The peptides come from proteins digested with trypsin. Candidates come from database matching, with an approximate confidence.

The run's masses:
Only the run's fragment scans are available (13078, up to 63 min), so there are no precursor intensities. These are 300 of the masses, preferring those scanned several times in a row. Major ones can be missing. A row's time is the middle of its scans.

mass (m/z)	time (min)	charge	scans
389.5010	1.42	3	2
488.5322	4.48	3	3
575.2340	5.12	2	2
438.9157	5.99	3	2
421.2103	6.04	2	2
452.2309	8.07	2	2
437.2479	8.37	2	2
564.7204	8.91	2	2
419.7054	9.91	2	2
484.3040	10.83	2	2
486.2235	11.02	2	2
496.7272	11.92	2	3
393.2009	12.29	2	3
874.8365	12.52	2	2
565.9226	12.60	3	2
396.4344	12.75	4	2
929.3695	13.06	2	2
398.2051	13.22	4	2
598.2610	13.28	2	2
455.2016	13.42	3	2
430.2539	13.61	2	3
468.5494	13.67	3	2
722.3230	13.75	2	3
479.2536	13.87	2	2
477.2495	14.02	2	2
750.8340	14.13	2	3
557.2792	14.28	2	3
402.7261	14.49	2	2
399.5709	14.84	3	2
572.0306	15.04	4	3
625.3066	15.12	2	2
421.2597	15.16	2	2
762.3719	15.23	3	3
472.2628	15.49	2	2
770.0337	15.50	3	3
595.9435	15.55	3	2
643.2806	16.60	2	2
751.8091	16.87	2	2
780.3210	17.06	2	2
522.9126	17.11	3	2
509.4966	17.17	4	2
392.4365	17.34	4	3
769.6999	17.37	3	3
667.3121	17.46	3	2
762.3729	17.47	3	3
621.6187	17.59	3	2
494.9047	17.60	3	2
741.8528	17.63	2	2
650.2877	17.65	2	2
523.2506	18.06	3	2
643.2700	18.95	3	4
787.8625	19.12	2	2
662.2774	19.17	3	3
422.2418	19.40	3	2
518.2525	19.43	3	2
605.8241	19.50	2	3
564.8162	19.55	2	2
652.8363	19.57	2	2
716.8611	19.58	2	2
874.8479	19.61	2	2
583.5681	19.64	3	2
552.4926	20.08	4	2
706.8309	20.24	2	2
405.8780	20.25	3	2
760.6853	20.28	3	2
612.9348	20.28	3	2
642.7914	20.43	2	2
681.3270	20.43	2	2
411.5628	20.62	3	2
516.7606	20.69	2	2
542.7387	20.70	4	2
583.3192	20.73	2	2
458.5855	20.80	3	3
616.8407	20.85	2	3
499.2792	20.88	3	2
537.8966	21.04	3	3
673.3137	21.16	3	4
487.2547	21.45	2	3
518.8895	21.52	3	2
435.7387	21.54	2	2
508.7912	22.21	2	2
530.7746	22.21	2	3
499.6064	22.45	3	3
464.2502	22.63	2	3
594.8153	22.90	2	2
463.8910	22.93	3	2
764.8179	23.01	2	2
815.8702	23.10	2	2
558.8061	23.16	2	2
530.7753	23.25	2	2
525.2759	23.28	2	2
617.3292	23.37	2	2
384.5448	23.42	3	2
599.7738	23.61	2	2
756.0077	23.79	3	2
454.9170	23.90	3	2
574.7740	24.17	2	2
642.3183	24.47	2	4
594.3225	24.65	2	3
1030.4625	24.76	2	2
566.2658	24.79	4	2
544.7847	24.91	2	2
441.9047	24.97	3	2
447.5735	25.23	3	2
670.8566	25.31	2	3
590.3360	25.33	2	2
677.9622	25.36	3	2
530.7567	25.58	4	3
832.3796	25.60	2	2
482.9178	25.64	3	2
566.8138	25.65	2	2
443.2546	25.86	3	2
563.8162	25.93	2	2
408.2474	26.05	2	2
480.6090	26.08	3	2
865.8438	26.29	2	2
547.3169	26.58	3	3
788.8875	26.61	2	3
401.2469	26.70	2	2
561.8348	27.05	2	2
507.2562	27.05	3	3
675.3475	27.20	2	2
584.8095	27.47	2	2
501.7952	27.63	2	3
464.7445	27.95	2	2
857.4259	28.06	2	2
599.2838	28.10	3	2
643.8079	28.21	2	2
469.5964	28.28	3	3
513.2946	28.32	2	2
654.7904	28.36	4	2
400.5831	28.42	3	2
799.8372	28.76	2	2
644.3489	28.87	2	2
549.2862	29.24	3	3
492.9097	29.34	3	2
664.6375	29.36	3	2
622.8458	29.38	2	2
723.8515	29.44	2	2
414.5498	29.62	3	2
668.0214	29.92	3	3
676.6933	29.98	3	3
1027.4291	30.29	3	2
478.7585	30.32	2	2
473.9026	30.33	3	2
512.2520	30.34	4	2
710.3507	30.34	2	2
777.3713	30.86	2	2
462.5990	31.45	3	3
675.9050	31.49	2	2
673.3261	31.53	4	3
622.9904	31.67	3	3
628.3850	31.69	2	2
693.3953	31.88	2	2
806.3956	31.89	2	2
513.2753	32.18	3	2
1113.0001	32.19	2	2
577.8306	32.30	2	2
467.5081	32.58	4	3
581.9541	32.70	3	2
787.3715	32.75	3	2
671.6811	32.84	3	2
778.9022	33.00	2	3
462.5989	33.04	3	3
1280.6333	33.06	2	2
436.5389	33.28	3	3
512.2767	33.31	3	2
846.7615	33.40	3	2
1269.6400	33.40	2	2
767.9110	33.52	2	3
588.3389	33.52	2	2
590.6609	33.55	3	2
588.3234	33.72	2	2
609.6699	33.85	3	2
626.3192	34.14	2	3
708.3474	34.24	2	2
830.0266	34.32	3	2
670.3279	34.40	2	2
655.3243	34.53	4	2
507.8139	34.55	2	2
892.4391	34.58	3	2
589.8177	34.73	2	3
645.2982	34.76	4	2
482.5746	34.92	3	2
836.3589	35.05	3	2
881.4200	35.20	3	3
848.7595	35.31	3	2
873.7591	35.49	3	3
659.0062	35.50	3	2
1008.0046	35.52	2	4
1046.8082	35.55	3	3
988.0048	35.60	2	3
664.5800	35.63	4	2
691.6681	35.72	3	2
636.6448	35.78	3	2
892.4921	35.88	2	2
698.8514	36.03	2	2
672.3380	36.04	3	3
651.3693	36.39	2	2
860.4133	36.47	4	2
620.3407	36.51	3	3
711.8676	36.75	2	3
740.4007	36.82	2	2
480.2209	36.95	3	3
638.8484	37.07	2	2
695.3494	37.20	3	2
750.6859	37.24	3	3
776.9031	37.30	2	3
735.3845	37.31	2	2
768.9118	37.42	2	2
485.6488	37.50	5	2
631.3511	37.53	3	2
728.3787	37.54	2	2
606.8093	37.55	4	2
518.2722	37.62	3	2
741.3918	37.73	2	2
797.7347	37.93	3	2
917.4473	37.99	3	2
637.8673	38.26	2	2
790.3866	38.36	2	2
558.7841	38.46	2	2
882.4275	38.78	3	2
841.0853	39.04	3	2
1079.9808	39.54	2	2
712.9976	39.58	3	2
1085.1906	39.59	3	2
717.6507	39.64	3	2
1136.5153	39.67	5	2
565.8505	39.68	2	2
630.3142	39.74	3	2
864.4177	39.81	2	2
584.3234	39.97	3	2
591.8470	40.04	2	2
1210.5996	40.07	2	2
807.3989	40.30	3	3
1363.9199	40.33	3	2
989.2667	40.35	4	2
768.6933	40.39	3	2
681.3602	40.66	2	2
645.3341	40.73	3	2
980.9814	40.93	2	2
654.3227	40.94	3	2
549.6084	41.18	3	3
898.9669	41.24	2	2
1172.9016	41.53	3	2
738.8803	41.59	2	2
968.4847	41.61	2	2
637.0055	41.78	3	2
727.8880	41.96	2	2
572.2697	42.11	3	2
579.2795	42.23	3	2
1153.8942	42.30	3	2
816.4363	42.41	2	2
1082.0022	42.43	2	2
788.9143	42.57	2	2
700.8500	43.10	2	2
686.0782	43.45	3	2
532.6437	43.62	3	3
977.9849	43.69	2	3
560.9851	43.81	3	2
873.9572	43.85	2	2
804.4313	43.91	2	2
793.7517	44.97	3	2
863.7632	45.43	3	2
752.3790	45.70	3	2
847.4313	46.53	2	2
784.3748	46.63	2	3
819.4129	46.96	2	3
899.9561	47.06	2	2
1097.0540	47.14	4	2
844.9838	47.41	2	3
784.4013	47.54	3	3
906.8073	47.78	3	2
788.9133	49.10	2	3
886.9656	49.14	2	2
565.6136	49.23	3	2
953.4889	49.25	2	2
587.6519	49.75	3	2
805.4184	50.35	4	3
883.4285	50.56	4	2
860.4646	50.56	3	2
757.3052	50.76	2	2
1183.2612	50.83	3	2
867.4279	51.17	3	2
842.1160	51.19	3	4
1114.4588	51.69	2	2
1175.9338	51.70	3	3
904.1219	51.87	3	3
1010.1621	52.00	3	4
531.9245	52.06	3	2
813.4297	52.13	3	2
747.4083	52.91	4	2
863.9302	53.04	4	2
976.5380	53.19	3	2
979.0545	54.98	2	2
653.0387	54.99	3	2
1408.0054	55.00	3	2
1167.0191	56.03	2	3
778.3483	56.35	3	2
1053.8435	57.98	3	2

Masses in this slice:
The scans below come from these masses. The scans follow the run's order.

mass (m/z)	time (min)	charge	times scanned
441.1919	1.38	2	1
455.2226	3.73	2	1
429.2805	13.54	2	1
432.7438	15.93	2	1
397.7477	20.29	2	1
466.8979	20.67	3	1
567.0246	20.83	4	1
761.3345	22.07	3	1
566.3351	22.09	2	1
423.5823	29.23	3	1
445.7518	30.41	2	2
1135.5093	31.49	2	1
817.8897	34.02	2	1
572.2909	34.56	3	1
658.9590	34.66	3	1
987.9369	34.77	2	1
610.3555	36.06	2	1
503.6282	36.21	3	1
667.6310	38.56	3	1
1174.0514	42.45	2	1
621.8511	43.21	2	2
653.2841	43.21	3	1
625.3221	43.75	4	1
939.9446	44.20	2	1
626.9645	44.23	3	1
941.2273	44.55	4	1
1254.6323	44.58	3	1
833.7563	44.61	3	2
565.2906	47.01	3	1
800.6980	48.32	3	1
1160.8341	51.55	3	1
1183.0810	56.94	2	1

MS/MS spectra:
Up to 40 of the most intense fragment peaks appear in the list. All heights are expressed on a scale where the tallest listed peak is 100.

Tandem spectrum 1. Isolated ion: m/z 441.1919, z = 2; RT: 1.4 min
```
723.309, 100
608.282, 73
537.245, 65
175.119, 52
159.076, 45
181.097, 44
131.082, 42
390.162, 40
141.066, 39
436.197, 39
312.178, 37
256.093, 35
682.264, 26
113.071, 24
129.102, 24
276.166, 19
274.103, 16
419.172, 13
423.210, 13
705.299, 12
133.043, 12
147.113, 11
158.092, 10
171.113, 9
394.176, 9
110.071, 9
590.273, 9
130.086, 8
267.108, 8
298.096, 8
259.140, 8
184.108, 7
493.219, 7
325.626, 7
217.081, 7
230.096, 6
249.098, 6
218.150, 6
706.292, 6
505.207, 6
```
Candidate: GTDATC[+57.0215]TR
P(correct): 0.99
Ions assigned: 131.08 a2, 133.04 Imm-C(cam), 141.07 b2-H2O, 158.09 y1-NH3, 159.08 b2, 175.12 y1, 217.08 internal-TD, 256.09 b3-H2O, 259.14 y2-NH3, 274.10 b3, 276.17 y2, 419.17 y3-NH3, 436.20 y3, 537.25 y4, 590.27 y5-H2O, 608.28 y5, 705.30 y6-H2O, 723.31 y6

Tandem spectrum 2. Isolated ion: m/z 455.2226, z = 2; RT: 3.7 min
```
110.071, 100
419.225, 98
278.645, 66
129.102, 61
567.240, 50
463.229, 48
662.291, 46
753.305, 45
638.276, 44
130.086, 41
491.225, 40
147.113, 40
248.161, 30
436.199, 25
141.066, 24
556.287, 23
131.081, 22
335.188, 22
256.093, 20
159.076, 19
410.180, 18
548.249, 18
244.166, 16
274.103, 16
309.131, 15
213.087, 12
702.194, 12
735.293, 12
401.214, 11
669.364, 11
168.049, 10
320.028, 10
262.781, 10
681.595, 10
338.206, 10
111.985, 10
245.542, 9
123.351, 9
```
Candidate: [-17.0265]-QELHGNTK
P(correct): 0.99
Ions assigned: 110.07 Imm-H, 129.10 y1-H2O, 130.09 y1-NH3, 147.11 y1, 213.09 a2, 248.16 y2, 278.65 y5²⁺, 309.13 internal-HGN, 335.19 y6²⁺, 401.21 y4-H2O, 410.18 internal-HGNT, 419.23 y4, 463.23 a4, 491.23 b4, 548.25 b5, 556.29 y5, 662.29 b6, 669.36 y6

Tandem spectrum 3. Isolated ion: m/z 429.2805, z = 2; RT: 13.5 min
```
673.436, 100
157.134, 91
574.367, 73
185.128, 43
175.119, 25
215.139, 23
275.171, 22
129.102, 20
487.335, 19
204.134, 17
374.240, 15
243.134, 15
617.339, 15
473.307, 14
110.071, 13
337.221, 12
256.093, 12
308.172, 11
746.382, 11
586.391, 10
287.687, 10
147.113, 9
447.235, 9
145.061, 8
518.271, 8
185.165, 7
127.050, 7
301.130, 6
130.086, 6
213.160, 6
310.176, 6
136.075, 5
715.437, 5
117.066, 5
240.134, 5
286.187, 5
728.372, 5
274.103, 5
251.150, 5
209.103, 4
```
Candidate: AIVSALKR
P(correct): 0.95
Ions assigned: 157.13 a2, 175.12 y1, 185.13 b2, 185.17 internal-IV-CO, 213.16 internal-IV, 286.19 y2-NH3, 287.69 y5²⁺, 337.22 y6²⁺, 487.34 y4, 574.37 y5, 673.44 y6
Another precursor seems to contribute: GSELVVAGK (2+), giving 145.06 b2, 147.11 y1, 204.13 y2, 274.10 b3, 275.17 y3, 374.24 y4, 473.31 y5, 586.39 y6, 715.44 y7

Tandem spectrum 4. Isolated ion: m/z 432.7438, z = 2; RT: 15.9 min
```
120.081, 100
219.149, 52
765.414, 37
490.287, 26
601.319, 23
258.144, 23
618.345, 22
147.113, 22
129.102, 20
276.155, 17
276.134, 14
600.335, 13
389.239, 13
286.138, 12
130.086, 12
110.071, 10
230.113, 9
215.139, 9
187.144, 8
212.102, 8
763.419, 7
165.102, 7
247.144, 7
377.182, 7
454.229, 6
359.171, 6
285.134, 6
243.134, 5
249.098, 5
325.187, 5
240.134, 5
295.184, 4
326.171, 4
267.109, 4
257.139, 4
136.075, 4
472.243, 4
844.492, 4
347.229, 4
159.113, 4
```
Candidate: VFQTLEK
P(correct): 0.99
Ions assigned: 120.08 Imm-F, 129.10 y1-H2O, 130.09 y1-NH3, 147.11 y1, 187.14 internal-TL-CO, 212.10 internal-QT-H2O, 215.14 internal-TL, 219.15 a2, 230.11 internal-QT, 243.13 internal-LE, 247.14 b2, 258.14 y2-H2O, 276.13 internal-FQ, 276.16 y2, 359.17 internal-FQT-H2O, 377.18 internal-FQT, 389.24 y3, 472.24 internal-QTLE, 490.29 y4, 600.34 y5-H2O, 601.32 y5-NH3, 618.35 y5, 765.41 y6

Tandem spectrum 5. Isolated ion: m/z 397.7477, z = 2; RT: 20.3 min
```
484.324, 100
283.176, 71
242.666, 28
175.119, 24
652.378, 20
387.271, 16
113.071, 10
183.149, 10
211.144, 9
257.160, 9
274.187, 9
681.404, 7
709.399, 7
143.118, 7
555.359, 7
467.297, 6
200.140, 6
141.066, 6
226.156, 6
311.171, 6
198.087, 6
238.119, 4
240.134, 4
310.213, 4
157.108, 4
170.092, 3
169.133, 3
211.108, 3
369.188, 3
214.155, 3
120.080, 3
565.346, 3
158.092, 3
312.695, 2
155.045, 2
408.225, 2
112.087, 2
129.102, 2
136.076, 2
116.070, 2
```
Candidate: GLS[-18.0106]APIVR
P(correct): 0.90
Ions assigned: 112.09 Imm-R-NH3, 113.07 internal-S[-18.0106]A-CO, 141.07 internal-S[-18.0106]A, 143.12 a2, 157.11 y1-H2O, 158.09 y1-NH3, 175.12 y1, 183.15 internal-PI-CO, 211.14 internal-PI, 238.12 internal-S[-18.0106]AP, 240.13 b3, 242.67 y4²⁺, 257.16 y2-NH3, 274.19 y2, 283.18 a4, 310.21 internal-PIV, 311.17 b4, 312.70 y6²⁺, 387.27 y3, 408.23 b5, 467.30 y4-NH3, 484.32 y4, 555.36 y5

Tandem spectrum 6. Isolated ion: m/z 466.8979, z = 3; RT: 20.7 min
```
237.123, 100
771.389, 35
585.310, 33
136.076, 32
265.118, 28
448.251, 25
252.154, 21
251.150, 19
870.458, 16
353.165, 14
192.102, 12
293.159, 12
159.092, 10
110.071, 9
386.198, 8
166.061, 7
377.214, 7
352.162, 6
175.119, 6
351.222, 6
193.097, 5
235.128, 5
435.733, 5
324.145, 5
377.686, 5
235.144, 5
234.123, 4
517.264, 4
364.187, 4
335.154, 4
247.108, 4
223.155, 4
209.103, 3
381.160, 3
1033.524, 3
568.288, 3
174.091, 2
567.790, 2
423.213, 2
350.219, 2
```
Candidate: TYTYVWHATTR
P(correct): 0.99
Ions assigned: 110.07 Imm-H, 136.08 Imm-Y, 159.09 Imm-W, 175.12 y1, 209.10 internal-HA, 237.12 a2, 247.11 b2-H2O, 265.12 b2, 293.16 y5²⁺, 324.15 internal-WH, 364.19 internal-TYV, 377.21 y3, 377.69 y6-NH3²⁺, 386.20 y6²⁺, 423.21 internal-VWH, 435.73 y7²⁺, 448.25 y4, 517.26 y8²⁺, 567.79 y9²⁺, 568.29 y5-NH3, 585.31 y5, 771.39 y6, 870.46 y7, 1033.52 y8

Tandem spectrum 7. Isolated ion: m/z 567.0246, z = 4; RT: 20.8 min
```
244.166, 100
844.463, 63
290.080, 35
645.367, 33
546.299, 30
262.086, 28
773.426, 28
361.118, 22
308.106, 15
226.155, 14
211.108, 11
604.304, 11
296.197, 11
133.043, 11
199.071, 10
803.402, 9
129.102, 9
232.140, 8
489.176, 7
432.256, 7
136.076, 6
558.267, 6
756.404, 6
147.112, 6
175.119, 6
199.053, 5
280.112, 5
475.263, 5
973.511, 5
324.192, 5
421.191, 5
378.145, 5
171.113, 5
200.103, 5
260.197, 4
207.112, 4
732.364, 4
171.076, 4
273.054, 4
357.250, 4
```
Candidate: AYKEELEGQLGPM[+15.9949]AQETQAR
P(correct): 0.90
Ions assigned: 136.08 Imm-Y, 175.12 y1, 207.11 a2, 475.26 y4, 604.30 y5, 732.36 y6, 803.40 y7

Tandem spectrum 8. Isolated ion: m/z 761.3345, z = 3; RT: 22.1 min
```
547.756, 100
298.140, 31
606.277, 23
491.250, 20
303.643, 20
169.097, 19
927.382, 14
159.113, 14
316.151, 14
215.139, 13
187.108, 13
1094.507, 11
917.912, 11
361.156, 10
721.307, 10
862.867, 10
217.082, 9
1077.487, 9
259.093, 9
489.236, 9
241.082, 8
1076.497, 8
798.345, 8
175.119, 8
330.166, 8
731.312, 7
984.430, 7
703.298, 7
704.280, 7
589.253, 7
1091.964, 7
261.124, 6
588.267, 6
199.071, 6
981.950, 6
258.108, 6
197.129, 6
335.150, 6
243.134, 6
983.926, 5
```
Candidate: VSEIEEEQEDPYLN[+0.9840]DRC[+57.0215]R
P(correct): 0.99
Ions assigned: 159.11 a2, 169.10 b2-H2O, 175.12 y1, 187.11 b2, 199.07 internal-SE-H2O, 215.14 internal-EI-CO, 217.08 internal-SE, 241.08 internal-EE-H2O, 243.13 internal-EI, 258.11 internal-EQ, 259.09 internal-EE, 261.12 internal-PY, 298.14 b3-H2O, 303.64 y4²⁺, 316.15 b3, 330.17 internal-SEI, 335.15 y2, 361.16 y5²⁺, 489.24 internal-DPYL, 491.25 y3, 547.76 y8²⁺, 588.27 y4-H2O, 589.25 y4-NH3, 606.28 y4, 703.30 y5-H2O, 704.28 y5-NH3, 721.31 y5, 798.35 y12²⁺, 862.87 y13²⁺, 927.38 y14²⁺, 983.93 y15²⁺, 984.43 y15²⁺+i, 1076.50 y8-H2O, 1077.49 y8-NH3, 1091.96 y17²⁺, 1094.51 y8

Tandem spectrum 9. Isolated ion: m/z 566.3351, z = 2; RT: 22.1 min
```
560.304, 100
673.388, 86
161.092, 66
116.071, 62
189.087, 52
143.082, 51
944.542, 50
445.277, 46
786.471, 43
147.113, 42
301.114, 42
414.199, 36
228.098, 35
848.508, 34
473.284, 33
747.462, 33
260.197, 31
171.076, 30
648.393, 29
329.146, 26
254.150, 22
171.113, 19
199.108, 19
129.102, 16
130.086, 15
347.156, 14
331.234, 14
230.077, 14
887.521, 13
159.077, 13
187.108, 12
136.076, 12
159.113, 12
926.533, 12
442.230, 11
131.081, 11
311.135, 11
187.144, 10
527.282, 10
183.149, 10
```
Candidate: VSPTVTSTVLK
P(correct): 0.99
Ions assigned: 129.10 y1-H2O, 130.09 y1-NH3, 147.11 y1, 159.11 a2, 187.11 b2, 260.20 y2, 473.28 y9²⁺, 648.39 y6, 747.46 y7, 848.51 y8

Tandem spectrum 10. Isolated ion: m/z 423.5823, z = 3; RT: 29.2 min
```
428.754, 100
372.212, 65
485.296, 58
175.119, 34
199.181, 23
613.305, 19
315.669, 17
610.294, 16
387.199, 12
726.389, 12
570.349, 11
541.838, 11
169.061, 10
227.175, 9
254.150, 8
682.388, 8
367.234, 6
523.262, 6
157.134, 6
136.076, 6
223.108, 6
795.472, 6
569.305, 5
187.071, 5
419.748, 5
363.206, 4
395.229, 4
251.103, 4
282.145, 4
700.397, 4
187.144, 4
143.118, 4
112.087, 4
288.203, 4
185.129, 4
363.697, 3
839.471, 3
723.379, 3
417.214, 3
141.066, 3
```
Candidate: EGLLLLSRPDR
P(correct): 0.99
Ions assigned: 112.09 Imm-R-NH3, 169.06 b2-H2O, 175.12 y1, 187.07 b2, 199.18 internal-LL-CO, 227.18 internal-LL, 282.15 b3-H2O, 315.67 y5²⁺, 363.21 y6-H2O²⁺, 363.70 y6-NH3²⁺, 372.21 y6²⁺, 387.20 y3, 395.23 b4-H2O, 419.75 y7-H2O²⁺, 428.75 y7²⁺, 485.30 y8²⁺, 541.84 y9²⁺, 570.35 y10²⁺, 613.31 y5-NH3, 726.39 y6-NH3, 839.47 y7-NH3

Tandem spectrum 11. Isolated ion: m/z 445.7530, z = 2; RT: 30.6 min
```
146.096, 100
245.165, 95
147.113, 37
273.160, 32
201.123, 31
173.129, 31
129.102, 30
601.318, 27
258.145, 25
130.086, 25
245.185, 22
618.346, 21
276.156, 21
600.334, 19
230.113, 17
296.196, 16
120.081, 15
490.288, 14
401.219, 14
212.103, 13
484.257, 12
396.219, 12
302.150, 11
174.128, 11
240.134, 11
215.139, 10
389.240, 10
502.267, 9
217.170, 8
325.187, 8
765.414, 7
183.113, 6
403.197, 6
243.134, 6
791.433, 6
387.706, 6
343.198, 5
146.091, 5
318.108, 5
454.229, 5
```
Relative to scan 4, the neutral mass is about 26.02 Da heavier. Shared peaks include that scan's y1, y2, y3, y4, y5 and y6. Moved by the same mass: scan 4's b2 to 273.16.
Candidate: [+26.0157]-VFQTLEK
P(correct): 0.85
Ions assigned: 120.08 Imm-F, 129.10 y1-H2O, 130.09 y1-NH3, 147.11 y1, 212.10 internal-QT-H2O, 215.14 internal-TL, 230.11 internal-QT, 243.13 internal-LE, 245.17 a2, 258.15 y2-H2O, 273.16 b2, 276.16 y2, 325.19 internal-QTL-H2O, 343.20 internal-QTL, 389.24 y3, 401.22 b3, 484.26 b4-H2O, 490.29 y4, 502.27 b4, 600.33 y5-H2O, 601.32 y5-NH3, 618.35 y5, 765.41 y6

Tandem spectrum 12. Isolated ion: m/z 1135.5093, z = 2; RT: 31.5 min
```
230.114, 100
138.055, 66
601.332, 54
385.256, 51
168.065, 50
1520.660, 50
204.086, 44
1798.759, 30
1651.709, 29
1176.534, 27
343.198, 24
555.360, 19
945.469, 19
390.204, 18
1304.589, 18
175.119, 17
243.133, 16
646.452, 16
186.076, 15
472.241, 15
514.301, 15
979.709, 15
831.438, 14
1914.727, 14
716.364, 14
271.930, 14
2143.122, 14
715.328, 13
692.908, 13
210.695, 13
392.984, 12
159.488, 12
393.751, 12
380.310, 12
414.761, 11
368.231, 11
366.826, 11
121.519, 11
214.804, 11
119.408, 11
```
Candidate: TQLEFMSEQC[+57.0215]AQTDSEPLR
P(correct): 0.99
Ions assigned: 175.12 y1, 230.11 b2, 243.13 internal-LE, 343.20 b3, 368.23 y3-NH3, 385.26 y3, 390.20 internal-LEF, 472.24 b4, 514.30 y4, 601.33 y5, 716.36 y6, 945.47 y8, 1176.53 y10, 1304.59 y11, 1520.66 y13, 1651.71 y14, 1798.76 y15

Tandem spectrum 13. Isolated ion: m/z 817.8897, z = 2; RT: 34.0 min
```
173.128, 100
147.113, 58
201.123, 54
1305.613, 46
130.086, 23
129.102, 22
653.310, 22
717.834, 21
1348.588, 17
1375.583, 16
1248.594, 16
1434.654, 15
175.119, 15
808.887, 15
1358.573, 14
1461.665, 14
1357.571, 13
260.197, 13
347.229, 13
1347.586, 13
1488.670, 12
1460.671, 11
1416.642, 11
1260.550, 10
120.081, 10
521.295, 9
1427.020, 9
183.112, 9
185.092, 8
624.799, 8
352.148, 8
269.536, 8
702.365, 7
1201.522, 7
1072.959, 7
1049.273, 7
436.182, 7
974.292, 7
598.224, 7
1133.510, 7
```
Candidate: unknown

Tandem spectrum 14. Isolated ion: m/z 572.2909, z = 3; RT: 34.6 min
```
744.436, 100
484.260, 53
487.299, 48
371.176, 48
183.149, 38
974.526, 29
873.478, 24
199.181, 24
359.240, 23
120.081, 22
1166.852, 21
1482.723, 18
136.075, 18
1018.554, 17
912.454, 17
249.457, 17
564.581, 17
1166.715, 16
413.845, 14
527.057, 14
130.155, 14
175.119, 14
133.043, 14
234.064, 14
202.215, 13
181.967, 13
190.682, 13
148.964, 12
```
Candidate: PIC[+57.0215]LPC[+57.0215]TEGSIQALR
P(correct): 0.99
Ions assigned: 133.04 Imm-C(cam), 175.12 y1, 183.15 a2, 359.24 y3, 371.18 b3, 484.26 b4, 487.30 y4, 744.44 y7, 873.48 y8, 974.53 y9

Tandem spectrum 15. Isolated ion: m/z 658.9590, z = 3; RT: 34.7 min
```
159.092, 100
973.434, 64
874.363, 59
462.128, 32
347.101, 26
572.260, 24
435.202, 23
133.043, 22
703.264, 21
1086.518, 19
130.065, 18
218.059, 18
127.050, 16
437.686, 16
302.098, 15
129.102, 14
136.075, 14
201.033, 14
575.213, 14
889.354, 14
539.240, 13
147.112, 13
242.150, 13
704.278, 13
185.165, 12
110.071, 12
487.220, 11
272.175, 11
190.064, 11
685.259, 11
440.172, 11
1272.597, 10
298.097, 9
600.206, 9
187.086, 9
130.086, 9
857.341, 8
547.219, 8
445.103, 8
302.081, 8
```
Candidate: C[+57.0215]GEDLQWLVGNMHC[+57.0215]QK
P(correct): 0.99
Ions assigned: 110.07 Imm-H, 129.10 y1-H2O, 130.09 y1-NH3, 133.04 a1, 147.11 y1, 159.09 Imm-W, 190.06 a2, 218.06 b2, 242.15 internal-LQ, 298.10 internal-HC[+57.0215], 302.10 internal-GED, 347.10 b3, 435.20 y3, 437.69 y7²⁺, 440.17 internal-GNMH, 462.13 b4, 487.22 y8²⁺, 547.22 a5, 572.26 y4, 575.21 b5, 685.26 b6-H2O, 703.26 b6, 857.34 y7-NH3, 874.36 y7, 889.35 b7, 973.43 y8, 1086.52 y9, 1272.60 y10

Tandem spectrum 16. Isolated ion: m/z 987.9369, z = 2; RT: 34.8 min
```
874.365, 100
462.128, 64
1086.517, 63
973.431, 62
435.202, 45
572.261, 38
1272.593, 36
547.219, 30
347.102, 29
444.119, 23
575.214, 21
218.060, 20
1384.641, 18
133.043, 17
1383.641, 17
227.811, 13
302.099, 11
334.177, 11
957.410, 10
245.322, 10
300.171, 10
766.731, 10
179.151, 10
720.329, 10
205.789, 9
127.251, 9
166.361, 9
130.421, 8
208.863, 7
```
The same neutral mass as scan 15, at another charge and at about the same time. The peaks in common include scan 15's b4, b5, y3, y4, y7, y8, y9 and y10.
Candidate: C[+57.0215]GEDLQWLVGNMHC[+57.0215]QK
P(correct): 0.99
Ions assigned: 133.04 a1, 218.06 b2, 300.17 internal-WL, 302.10 internal-GED, 347.10 b3, 435.20 y3, 444.12 b4-H2O, 462.13 b4, 547.22 a5, 572.26 y4, 575.21 b5, 874.37 y7, 973.43 y8, 1086.52 y9, 1272.59 y10

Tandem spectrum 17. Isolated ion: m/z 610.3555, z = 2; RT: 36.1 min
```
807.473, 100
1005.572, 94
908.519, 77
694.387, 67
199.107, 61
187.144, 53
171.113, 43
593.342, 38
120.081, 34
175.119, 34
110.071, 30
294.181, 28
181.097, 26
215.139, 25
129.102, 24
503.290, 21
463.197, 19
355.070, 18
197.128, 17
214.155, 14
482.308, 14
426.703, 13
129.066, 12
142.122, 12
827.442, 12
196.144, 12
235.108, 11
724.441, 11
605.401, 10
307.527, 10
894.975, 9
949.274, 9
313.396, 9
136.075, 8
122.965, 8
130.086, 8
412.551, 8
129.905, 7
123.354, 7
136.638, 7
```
Candidate: ITPTLTSFALR
P(correct): 0.99
Ions assigned: 120.08 Imm-F, 171.11 internal-TP-CO, 175.12 y1, 181.10 internal-TP-H2O, 187.14 a2, 197.13 b2-H2O, 199.11 internal-TP, 215.14 b2, 235.11 internal-SF, 294.18 b3-H2O, 503.29 y9²⁺, 593.34 y5, 694.39 y6, 807.47 y7, 908.52 y8, 1005.57 y9

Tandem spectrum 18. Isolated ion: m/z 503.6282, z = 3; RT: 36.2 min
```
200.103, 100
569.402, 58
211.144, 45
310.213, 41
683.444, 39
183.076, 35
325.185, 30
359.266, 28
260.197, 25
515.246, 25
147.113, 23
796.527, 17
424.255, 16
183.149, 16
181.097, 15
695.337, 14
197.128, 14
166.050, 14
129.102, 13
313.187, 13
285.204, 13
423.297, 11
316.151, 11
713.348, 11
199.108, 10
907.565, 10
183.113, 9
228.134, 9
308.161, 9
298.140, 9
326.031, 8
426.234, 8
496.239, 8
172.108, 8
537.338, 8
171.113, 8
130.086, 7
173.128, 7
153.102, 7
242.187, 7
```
Candidate: AQLSDPTLNPLVLK
P(correct): 0.99
Ions assigned: 129.10 y1-H2O, 130.09 y1-NH3, 147.11 y1, 171.11 internal-PT-CO, 172.11 a2, 181.10 internal-PT-H2O, 183.08 b2-NH3, 183.15 internal-PL-CO, 199.11 internal-PT, 200.10 b2, 211.14 internal-PL, 228.13 internal-LN, 242.19 y2-H2O, 260.20 y2, 285.20 y5²⁺, 298.14 internal-LSD-H2O, 310.21 internal-PLV, 313.19 b3, 316.15 internal-LSD, 325.19 internal-LNP, 359.27 y3, 423.30 internal-PLVL, 424.26 internal-NPLV, 426.23 internal-PTLN, 515.25 b5, 569.40 y5, 683.44 y6, 695.34 b7-H2O, 713.35 b7, 796.53 y7

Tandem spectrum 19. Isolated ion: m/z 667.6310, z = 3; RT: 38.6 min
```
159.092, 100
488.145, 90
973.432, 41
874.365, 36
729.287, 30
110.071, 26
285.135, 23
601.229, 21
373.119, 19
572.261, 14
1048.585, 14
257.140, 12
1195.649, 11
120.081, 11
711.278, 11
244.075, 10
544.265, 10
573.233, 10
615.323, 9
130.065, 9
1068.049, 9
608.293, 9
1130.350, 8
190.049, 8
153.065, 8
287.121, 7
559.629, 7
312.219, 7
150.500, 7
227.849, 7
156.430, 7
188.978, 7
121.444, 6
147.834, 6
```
Relative to scan 16, this peptide measures about 26.01 Da heavier. The peaks in common include scan 16's y4, y7 and y8. Shifted by that mass: that scan's b2 to 244.08, b3 to 373.12, b4 to 488.15, b5 to 601.23.
Candidate: [+26.0157]-C[+57.0215]GEDLQWLVGNMHC[+57.0215]QK
P(correct): 0.90
Ions assigned: 110.07 Imm-H, 159.09 Imm-W, 244.08 b2, 373.12 b3, 488.15 b4, 572.26 y4, 573.23 a5, 601.23 b5, 711.28 b6-H2O, 729.29 b6, 874.37 y7, 973.43 y8

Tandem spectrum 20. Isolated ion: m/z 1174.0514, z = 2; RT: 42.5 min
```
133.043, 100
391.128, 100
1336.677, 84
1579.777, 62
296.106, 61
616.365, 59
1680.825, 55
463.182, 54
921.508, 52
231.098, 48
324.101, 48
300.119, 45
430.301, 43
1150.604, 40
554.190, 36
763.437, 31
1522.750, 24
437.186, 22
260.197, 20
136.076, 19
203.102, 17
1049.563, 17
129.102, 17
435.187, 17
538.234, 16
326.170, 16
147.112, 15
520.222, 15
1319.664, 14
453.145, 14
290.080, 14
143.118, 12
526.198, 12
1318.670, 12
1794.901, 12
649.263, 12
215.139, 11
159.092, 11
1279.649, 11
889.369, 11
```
Candidate: TEC[+57.0215]YITGWGETQGTFGEGLLK
P(correct): 0.99
Ions assigned: 129.10 y1-H2O, 133.04 Imm-C(cam), 136.08 Imm-Y, 147.11 y1, 159.09 Imm-W, 203.10 a2, 215.14 internal-IT, 231.10 b2, 260.20 y2, 290.08 internal-EC[+57.0215], 296.11 internal-C[+57.0215]Y-CO, 324.10 internal-C[+57.0215]Y, 391.13 b3, 430.30 y4, 435.19 internal-TFGE, 437.19 internal-C[+57.0215]YI, 453.15 internal-EC[+57.0215]Y, 526.20 a4, 538.23 internal-C[+57.0215]YIT, 554.19 b4, 616.37 y6, 649.26 b5-H2O, 763.44 y7, 921.51 y9, 1049.56 y10, 1150.60 y11, 1279.65 y12, 1318.67 y13-H2O, 1319.66 y13-H2O+i, 1336.68 y13, 1522.75 y14, 1579.78 y15, 1680.83 y16

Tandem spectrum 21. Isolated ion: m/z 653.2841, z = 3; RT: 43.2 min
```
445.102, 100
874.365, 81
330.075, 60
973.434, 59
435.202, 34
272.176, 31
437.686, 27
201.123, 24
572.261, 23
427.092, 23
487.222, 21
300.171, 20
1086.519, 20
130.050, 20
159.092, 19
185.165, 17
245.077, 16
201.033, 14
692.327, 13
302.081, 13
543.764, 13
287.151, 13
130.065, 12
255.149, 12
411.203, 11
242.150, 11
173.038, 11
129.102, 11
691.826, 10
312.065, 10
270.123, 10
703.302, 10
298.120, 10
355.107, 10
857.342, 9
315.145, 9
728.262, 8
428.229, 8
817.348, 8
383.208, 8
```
Against scan 15, the neutral mass is about 17.02 Da lighter. Shared peaks include that scan's y3, y4, y7, y7²⁺, y8, y8²⁺ and y9. Shifted by that mass: that scan's b2 to 201.03, b3 to 330.08, b4 to 445.10.
Candidate: C[+39.9949]GEDLQWLVGNMHC[+57.0215]QK
P(correct): 0.75
Ions assigned: 129.10 y1-H2O, 159.09 Imm-W, 173.04 a2, 201.03 b2, 242.15 internal-LQ, 245.08 internal-ED, 272.18 internal-WL-CO, 287.15 internal-QW-CO, 300.17 internal-WL, 302.08 a3, 312.07 b3-H2O, 315.15 internal-QW, 330.08 b3, 427.09 b4-H2O, 428.23 internal-LQW, 435.20 y3, 437.69 y7²⁺, 445.10 b4, 487.22 y8²⁺, 543.76 y9²⁺, 572.26 y4, 703.30 y5, 817.35 y6, 857.34 y7-NH3, 874.37 y7, 973.43 y8, 1086.52 y9

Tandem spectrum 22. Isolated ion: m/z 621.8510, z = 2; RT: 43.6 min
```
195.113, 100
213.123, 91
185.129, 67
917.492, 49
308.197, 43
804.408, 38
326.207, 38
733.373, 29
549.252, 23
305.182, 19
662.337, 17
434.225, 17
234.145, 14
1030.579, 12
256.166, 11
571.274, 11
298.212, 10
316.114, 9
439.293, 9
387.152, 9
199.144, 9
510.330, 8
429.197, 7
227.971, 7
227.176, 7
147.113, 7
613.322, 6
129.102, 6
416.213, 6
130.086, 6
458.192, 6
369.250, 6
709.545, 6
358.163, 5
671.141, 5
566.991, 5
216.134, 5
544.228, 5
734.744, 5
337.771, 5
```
Candidate: unknown

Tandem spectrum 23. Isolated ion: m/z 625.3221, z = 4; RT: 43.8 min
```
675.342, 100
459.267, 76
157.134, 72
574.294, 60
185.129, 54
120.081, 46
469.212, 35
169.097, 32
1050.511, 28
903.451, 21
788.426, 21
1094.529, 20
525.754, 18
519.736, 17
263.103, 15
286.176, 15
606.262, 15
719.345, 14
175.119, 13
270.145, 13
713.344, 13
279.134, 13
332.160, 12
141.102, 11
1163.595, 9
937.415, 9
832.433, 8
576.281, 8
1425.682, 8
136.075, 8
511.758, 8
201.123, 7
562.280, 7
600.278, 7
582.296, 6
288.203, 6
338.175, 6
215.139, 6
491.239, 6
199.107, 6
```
Candidate: AITPAYPANHADIIFDITDGNLR
P(correct): 0.99
Ions assigned: 120.08 Imm-F, 136.08 Imm-Y, 141.10 internal-PA-CO, 157.13 a2, 169.10 internal-PA, 175.12 y1, 185.13 b2, 199.11 internal-TP, 215.14 internal-IT, 263.10 internal-FD, 270.15 internal-TPA, 279.13 y5-NH3²⁺, 286.18 b3, 288.20 y2, 332.16 internal-PAY, 338.18 y6²⁺, 459.27 y4, 491.24 internal-PANHA, 574.29 y5, 606.26 internal-PANHAD, 675.34 y6, 788.43 y7, 903.45 y8

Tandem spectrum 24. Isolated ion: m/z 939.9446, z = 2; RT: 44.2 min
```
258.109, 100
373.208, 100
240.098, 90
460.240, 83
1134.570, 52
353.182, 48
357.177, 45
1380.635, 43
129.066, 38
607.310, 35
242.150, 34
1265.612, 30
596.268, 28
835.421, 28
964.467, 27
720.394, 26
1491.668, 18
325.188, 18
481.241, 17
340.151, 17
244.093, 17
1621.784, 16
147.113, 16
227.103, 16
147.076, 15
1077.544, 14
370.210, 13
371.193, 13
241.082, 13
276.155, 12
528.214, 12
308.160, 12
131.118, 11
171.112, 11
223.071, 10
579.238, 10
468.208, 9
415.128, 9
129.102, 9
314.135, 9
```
Candidate: EQLQDMGLEDLFSPEK
P(correct): 0.99
Ions assigned: 129.10 y1-H2O, 147.11 y1, 171.11 internal-GL, 227.10 internal-PE, 240.10 b2-H2O, 241.08 b2-NH3, 242.15 internal-QL, 244.09 internal-QD, 258.11 b2, 276.16 y2, 314.14 internal-SPE, 353.18 b3-H2O, 357.18 internal-LQD, 370.21 internal-QLQ, 371.19 b3, 373.21 y3, 460.24 y4, 481.24 b4-H2O, 596.27 b5-H2O, 607.31 y5, 720.39 y6, 835.42 y7, 964.47 y8, 1077.54 y9, 1134.57 y10, 1265.61 y11, 1380.64 y12, 1491.67 y13-NH3, 1621.78 y14

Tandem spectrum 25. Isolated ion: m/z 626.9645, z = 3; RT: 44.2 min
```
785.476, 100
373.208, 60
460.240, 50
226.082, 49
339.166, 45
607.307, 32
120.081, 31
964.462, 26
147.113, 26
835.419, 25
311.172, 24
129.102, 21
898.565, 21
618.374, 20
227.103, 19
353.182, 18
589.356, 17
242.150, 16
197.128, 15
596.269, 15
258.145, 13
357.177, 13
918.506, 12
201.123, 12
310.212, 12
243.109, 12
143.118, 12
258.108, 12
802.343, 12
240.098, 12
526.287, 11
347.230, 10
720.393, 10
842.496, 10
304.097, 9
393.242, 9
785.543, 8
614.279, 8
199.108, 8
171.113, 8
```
The same neutral mass as scan 24, in a different charge state and at about the same time. Recurring here: that scan's b2, y1, y3, y4, y5, y6, y7 and y8.
Candidate: EQLQDMGLEDLFSPEK
P(correct): 0.99
Ions assigned: 120.08 Imm-F, 129.10 y1-H2O, 143.12 internal-GL-CO, 147.11 y1, 171.11 internal-GL, 199.11 internal-PE-CO, 227.10 internal-PE, 240.10 b2-H2O, 242.15 internal-QL, 258.11 b2, 258.15 y2-H2O, 304.10 internal-DMG, 353.18 b3-H2O, 357.18 internal-LQD, 373.21 y3, 460.24 y4, 596.27 b5-H2O, 607.31 y5, 614.28 b5, 720.39 y6, 802.34 b7, 835.42 y7, 964.46 y8

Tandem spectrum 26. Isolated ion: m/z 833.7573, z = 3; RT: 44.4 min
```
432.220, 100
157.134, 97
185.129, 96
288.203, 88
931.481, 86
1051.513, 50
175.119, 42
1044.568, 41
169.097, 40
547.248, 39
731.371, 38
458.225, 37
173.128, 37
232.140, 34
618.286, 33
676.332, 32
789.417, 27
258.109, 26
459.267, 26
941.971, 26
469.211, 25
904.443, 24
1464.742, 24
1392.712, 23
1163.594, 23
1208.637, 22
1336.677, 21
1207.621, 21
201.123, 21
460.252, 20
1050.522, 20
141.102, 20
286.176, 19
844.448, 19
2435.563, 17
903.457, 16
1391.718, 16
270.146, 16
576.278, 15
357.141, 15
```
Compared with scan 23, the neutral mass is about 0.99 Da heavier. Recurring here: that scan's b2, b3, y1 and y2. Moved by the same mass: scan 23's y4 to 460.25, y6 to 676.33, y7 to 789.42, y8 to 904.44.
Candidate: AITPAYPANHADIIFDITDGN[+0.9840]LR
P(correct): 0.98
Ions assigned: 141.10 internal-PA-CO, 157.13 a2, 169.10 internal-PA, 175.12 y1, 185.13 b2, 270.15 internal-TPA, 286.18 b3, 288.20 y2, 460.25 y4, 676.33 y6, 789.42 y7, 903.46 b17-H2O²⁺, 904.44 y8, 941.97 y17²⁺, 1050.52 y19-NH3²⁺, 1051.51 y9, 1392.71 y12

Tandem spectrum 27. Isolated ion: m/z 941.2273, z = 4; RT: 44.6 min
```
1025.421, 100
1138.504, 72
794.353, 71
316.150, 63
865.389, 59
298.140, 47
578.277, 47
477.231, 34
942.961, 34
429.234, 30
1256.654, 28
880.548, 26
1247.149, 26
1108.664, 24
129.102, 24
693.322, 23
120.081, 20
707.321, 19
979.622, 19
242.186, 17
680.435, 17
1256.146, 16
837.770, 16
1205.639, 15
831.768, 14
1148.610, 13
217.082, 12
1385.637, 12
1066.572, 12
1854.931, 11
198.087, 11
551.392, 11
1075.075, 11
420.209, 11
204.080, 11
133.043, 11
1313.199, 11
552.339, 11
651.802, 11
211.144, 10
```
Candidate: DTVIKPLLVEPEGIEREETFNTLLC[+57.0215]ASETGGSEK
P(correct): 0.99
Ions assigned: 120.08 Imm-F, 129.10 y1-H2O, 133.04 Imm-C(cam), 211.14 internal-PL, 217.08 b2, 242.19 internal-IK, 298.14 b3-H2O, 316.15 b3, 420.21 y4, 429.23 b4, 477.23 y5, 552.34 internal-PLLVE, 578.28 y6, 707.32 y7, 794.35 y8, 837.77 b22³⁺, 865.39 y9, 880.55 b8, 979.62 b9, 1025.42 y10, 1075.08 b19²⁺, 1108.66 b10, 1138.50 y11, 1148.61 b20²⁺, 1205.64 b21²⁺, 1247.15 b22-H2O²⁺, 1256.15 b22²⁺, 1256.65 b22²⁺+i

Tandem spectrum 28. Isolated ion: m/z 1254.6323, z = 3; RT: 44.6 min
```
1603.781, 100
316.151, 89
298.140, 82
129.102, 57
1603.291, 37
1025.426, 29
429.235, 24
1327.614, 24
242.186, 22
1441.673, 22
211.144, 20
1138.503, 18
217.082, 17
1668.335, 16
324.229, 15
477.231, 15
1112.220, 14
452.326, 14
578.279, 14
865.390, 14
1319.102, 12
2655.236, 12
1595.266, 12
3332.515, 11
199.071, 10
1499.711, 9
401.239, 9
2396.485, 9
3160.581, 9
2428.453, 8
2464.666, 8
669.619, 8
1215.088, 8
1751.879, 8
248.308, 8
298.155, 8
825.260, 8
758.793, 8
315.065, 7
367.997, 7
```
Same neutral mass as scan 27, in a different charge state and at about the same time. The peaks in common include scan 27's b2, b3, b4, y5, y6, y9, y10 and y11.
Candidate: DTVIKPLLVEPEGIEREETFNTLLC[+57.0215]ASETGGSEK
P(correct): 0.90
Ions assigned: 129.10 y1-H2O, 199.07 b2-H2O, 211.14 internal-PL, 217.08 b2, 242.19 internal-IK, 298.14 b3-H2O, 316.15 b3, 324.23 internal-PLL, 401.24 a4, 429.24 b4, 452.33 internal-IKPL, 477.23 y5, 578.28 y6, 865.39 y9, 1025.43 y10, 1138.50 y11, 1319.10 y24-NH3²⁺, 1327.61 y24²⁺, 1441.67 y26²⁺, 1603.29 y29²⁺, 1603.78 y29²⁺+i

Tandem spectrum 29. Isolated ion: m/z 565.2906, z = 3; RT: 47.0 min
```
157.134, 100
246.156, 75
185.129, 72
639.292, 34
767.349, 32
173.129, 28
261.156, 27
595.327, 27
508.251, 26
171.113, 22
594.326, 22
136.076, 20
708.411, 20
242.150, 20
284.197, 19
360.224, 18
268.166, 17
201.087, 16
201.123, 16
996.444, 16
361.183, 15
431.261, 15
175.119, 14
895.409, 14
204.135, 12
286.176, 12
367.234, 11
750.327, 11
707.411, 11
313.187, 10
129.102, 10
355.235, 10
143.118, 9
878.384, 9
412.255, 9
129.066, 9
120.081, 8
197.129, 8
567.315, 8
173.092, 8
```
Candidate: ALTVAELTQQMFDAR
P(correct): 0.99
Ions assigned: 120.08 Imm-F, 143.12 internal-VA-CO, 157.13 a2, 171.11 internal-VA, 173.09 internal-AE-CO, 173.13 internal-TV-CO, 175.12 y1, 185.13 b2, 201.09 internal-AE, 201.12 internal-TV, 246.16 y2, 268.17 b3-H2O, 286.18 b3, 361.18 y3, 367.23 b4-H2O, 508.25 y4, 567.32 b6-H2O, 639.29 y5, 750.33 y6-NH3, 767.35 y6, 878.38 y7-NH3, 895.41 y7

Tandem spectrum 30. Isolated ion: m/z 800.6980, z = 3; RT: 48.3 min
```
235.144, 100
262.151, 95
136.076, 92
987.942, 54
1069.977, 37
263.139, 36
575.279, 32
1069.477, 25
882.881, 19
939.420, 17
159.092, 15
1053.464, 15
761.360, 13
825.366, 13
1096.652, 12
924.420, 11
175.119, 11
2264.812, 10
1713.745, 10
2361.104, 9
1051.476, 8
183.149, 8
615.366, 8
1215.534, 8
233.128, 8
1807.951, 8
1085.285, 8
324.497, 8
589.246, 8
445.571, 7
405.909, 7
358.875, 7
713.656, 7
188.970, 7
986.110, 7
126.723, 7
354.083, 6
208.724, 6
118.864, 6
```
Candidate: YVYPLDSSTWIEYWPTDSR with a sodium ion in place of a proton (+21.982 Da) (unlocalised)
P(correct): 0.90
Ions assigned: 136.08 Imm-Y, 159.09 Imm-W, 175.12 y1, 235.14 a2, 262.15 y2, 263.14 b2, 575.28 y5, 761.36 y6, 882.88 y14²⁺, 924.42 y7, 939.42 y15²⁺, 987.94 y16²⁺, 1053.46 y8, 1069.48 y17²⁺, 1069.98 y17²⁺+i

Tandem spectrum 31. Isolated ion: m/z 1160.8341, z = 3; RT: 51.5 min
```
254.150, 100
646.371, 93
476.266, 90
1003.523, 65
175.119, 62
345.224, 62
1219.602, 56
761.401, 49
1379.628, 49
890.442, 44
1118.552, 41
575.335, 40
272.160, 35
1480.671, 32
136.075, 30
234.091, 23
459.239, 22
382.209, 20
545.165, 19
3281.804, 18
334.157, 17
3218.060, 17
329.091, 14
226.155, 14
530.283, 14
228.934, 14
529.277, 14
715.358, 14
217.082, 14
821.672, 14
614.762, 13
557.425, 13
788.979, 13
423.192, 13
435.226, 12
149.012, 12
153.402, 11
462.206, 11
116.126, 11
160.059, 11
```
Candidate: GTIYPVGQFWEEGC[+57.0215]DTC[+57.0215]TC[+57.0215]TDLEDAVMGLR
P(correct): 0.90
Ions assigned: 136.08 Imm-Y, 175.12 y1, 217.08 internal-DT, 254.15 b3-H2O, 272.16 b3, 334.16 internal-FW, 345.22 y3, 382.21 internal-PVGQ, 435.23 b4, 459.24 y4-NH3, 476.27 y4, 529.28 internal-PVGQF, 575.34 y5, 646.37 y6, 715.36 internal-PVGQFW, 761.40 y7, 890.44 y8, 1003.52 y9, 1118.55 y10, 1219.60 y11, 1379.63 y12, 1480.67 y13

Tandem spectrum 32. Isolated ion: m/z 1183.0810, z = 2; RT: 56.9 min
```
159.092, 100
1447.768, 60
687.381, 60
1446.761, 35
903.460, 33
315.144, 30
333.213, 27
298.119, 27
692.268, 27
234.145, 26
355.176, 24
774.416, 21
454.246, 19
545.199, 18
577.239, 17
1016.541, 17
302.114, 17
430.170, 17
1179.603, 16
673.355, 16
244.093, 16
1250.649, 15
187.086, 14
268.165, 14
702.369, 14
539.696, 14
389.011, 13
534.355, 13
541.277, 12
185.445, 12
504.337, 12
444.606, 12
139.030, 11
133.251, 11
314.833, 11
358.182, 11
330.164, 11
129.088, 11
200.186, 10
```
Candidate: FDWQDLNPVAYIESPAWVSK
P(correct): 0.99
Ions assigned: 159.09 Imm-W, 234.15 y2, 244.09 internal-QD, 268.17 internal-PVA, 302.11 internal-DW, 315.14 internal-WQ, 330.16 internal-IES, 333.21 y3, 355.18 internal-PAW, 430.17 internal-DWQ, 454.25 internal-PAWV, 541.28 internal-PAWVS, 545.20 internal-DWQD, 577.24 b4, 673.36 internal-PVAYIE, 687.38 y6, 692.27 b5, 774.42 y7, 903.46 y8, 1016.54 y9, 1179.60 y10, 1250.65 y11, 1446.76 y13, 1447.77 y13+i

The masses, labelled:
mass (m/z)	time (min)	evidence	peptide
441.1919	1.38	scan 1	GTDATC[+57.0215]TR
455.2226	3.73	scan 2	[-17.0265]-QELHGNTK
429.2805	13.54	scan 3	AIVSALKR
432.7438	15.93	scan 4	VFQTLEK
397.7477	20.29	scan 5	GLS[-18.0106]APIVR
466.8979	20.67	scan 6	TYTYVWHATTR
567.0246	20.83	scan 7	AYKEELEGQLGPM[+15.9949]AQETQAR
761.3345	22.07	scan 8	VSEIEEEQEDPYLN[+0.9840]DRC[+57.0215]R
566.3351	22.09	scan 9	VSPTVTSTVLK
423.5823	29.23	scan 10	EGLLLLSRPDR
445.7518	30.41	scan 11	[+26.0157]-VFQTLEK
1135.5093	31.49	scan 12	TQLEFMSEQC[+57.0215]AQTDSEPLR
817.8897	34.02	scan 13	unassigned
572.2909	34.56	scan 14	PIC[+57.0215]LPC[+57.0215]TEGSIQALR
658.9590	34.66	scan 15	C[+57.0215]GEDLQWLVGNMHC[+57.0215]QK
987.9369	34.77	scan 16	C[+57.0215]GEDLQWLVGNMHC[+57.0215]QK
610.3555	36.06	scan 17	ITPTLTSFALR
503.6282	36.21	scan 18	AQLSDPTLNPLVLK
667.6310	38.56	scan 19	[+26.0157]-C[+57.0215]GEDLQWLVGNMHC[+57.0215]QK
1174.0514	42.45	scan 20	TEC[+57.0215]YITGWGETQGTFGEGLLK
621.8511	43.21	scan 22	unassigned
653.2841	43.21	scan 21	C[+39.9949]GEDLQWLVGNMHC[+57.0215]QK (uncertain)
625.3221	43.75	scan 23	AITPAYPANHADIIFDITDGNLR
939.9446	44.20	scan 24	EQLQDMGLEDLFSPEK
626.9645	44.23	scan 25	EQLQDMGLEDLFSPEK
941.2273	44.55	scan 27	DTVIKPLLVEPEGIEREETFNTLLC[+57.0215]ASETGGSEK
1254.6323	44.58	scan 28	DTVIKPLLVEPEGIEREETFNTLLC[+57.0215]ASETGGSEK
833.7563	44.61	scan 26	AITPAYPANHADIIFDITDGN[+0.9840]LR
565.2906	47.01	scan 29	ALTVAELTQQMFDAR
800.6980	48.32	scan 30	YVYPLDSSTWIEYWPTDSR, carrying a sodium ion in place of a proton (+21.982 Da) at an undetermined site
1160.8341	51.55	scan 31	GTIYPVGQFWEEGC[+57.0215]DTC[+57.0215]TC[+57.0215]TDLEDAVMGLR
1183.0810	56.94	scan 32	FDWQDLNPVAYIESPAWVSK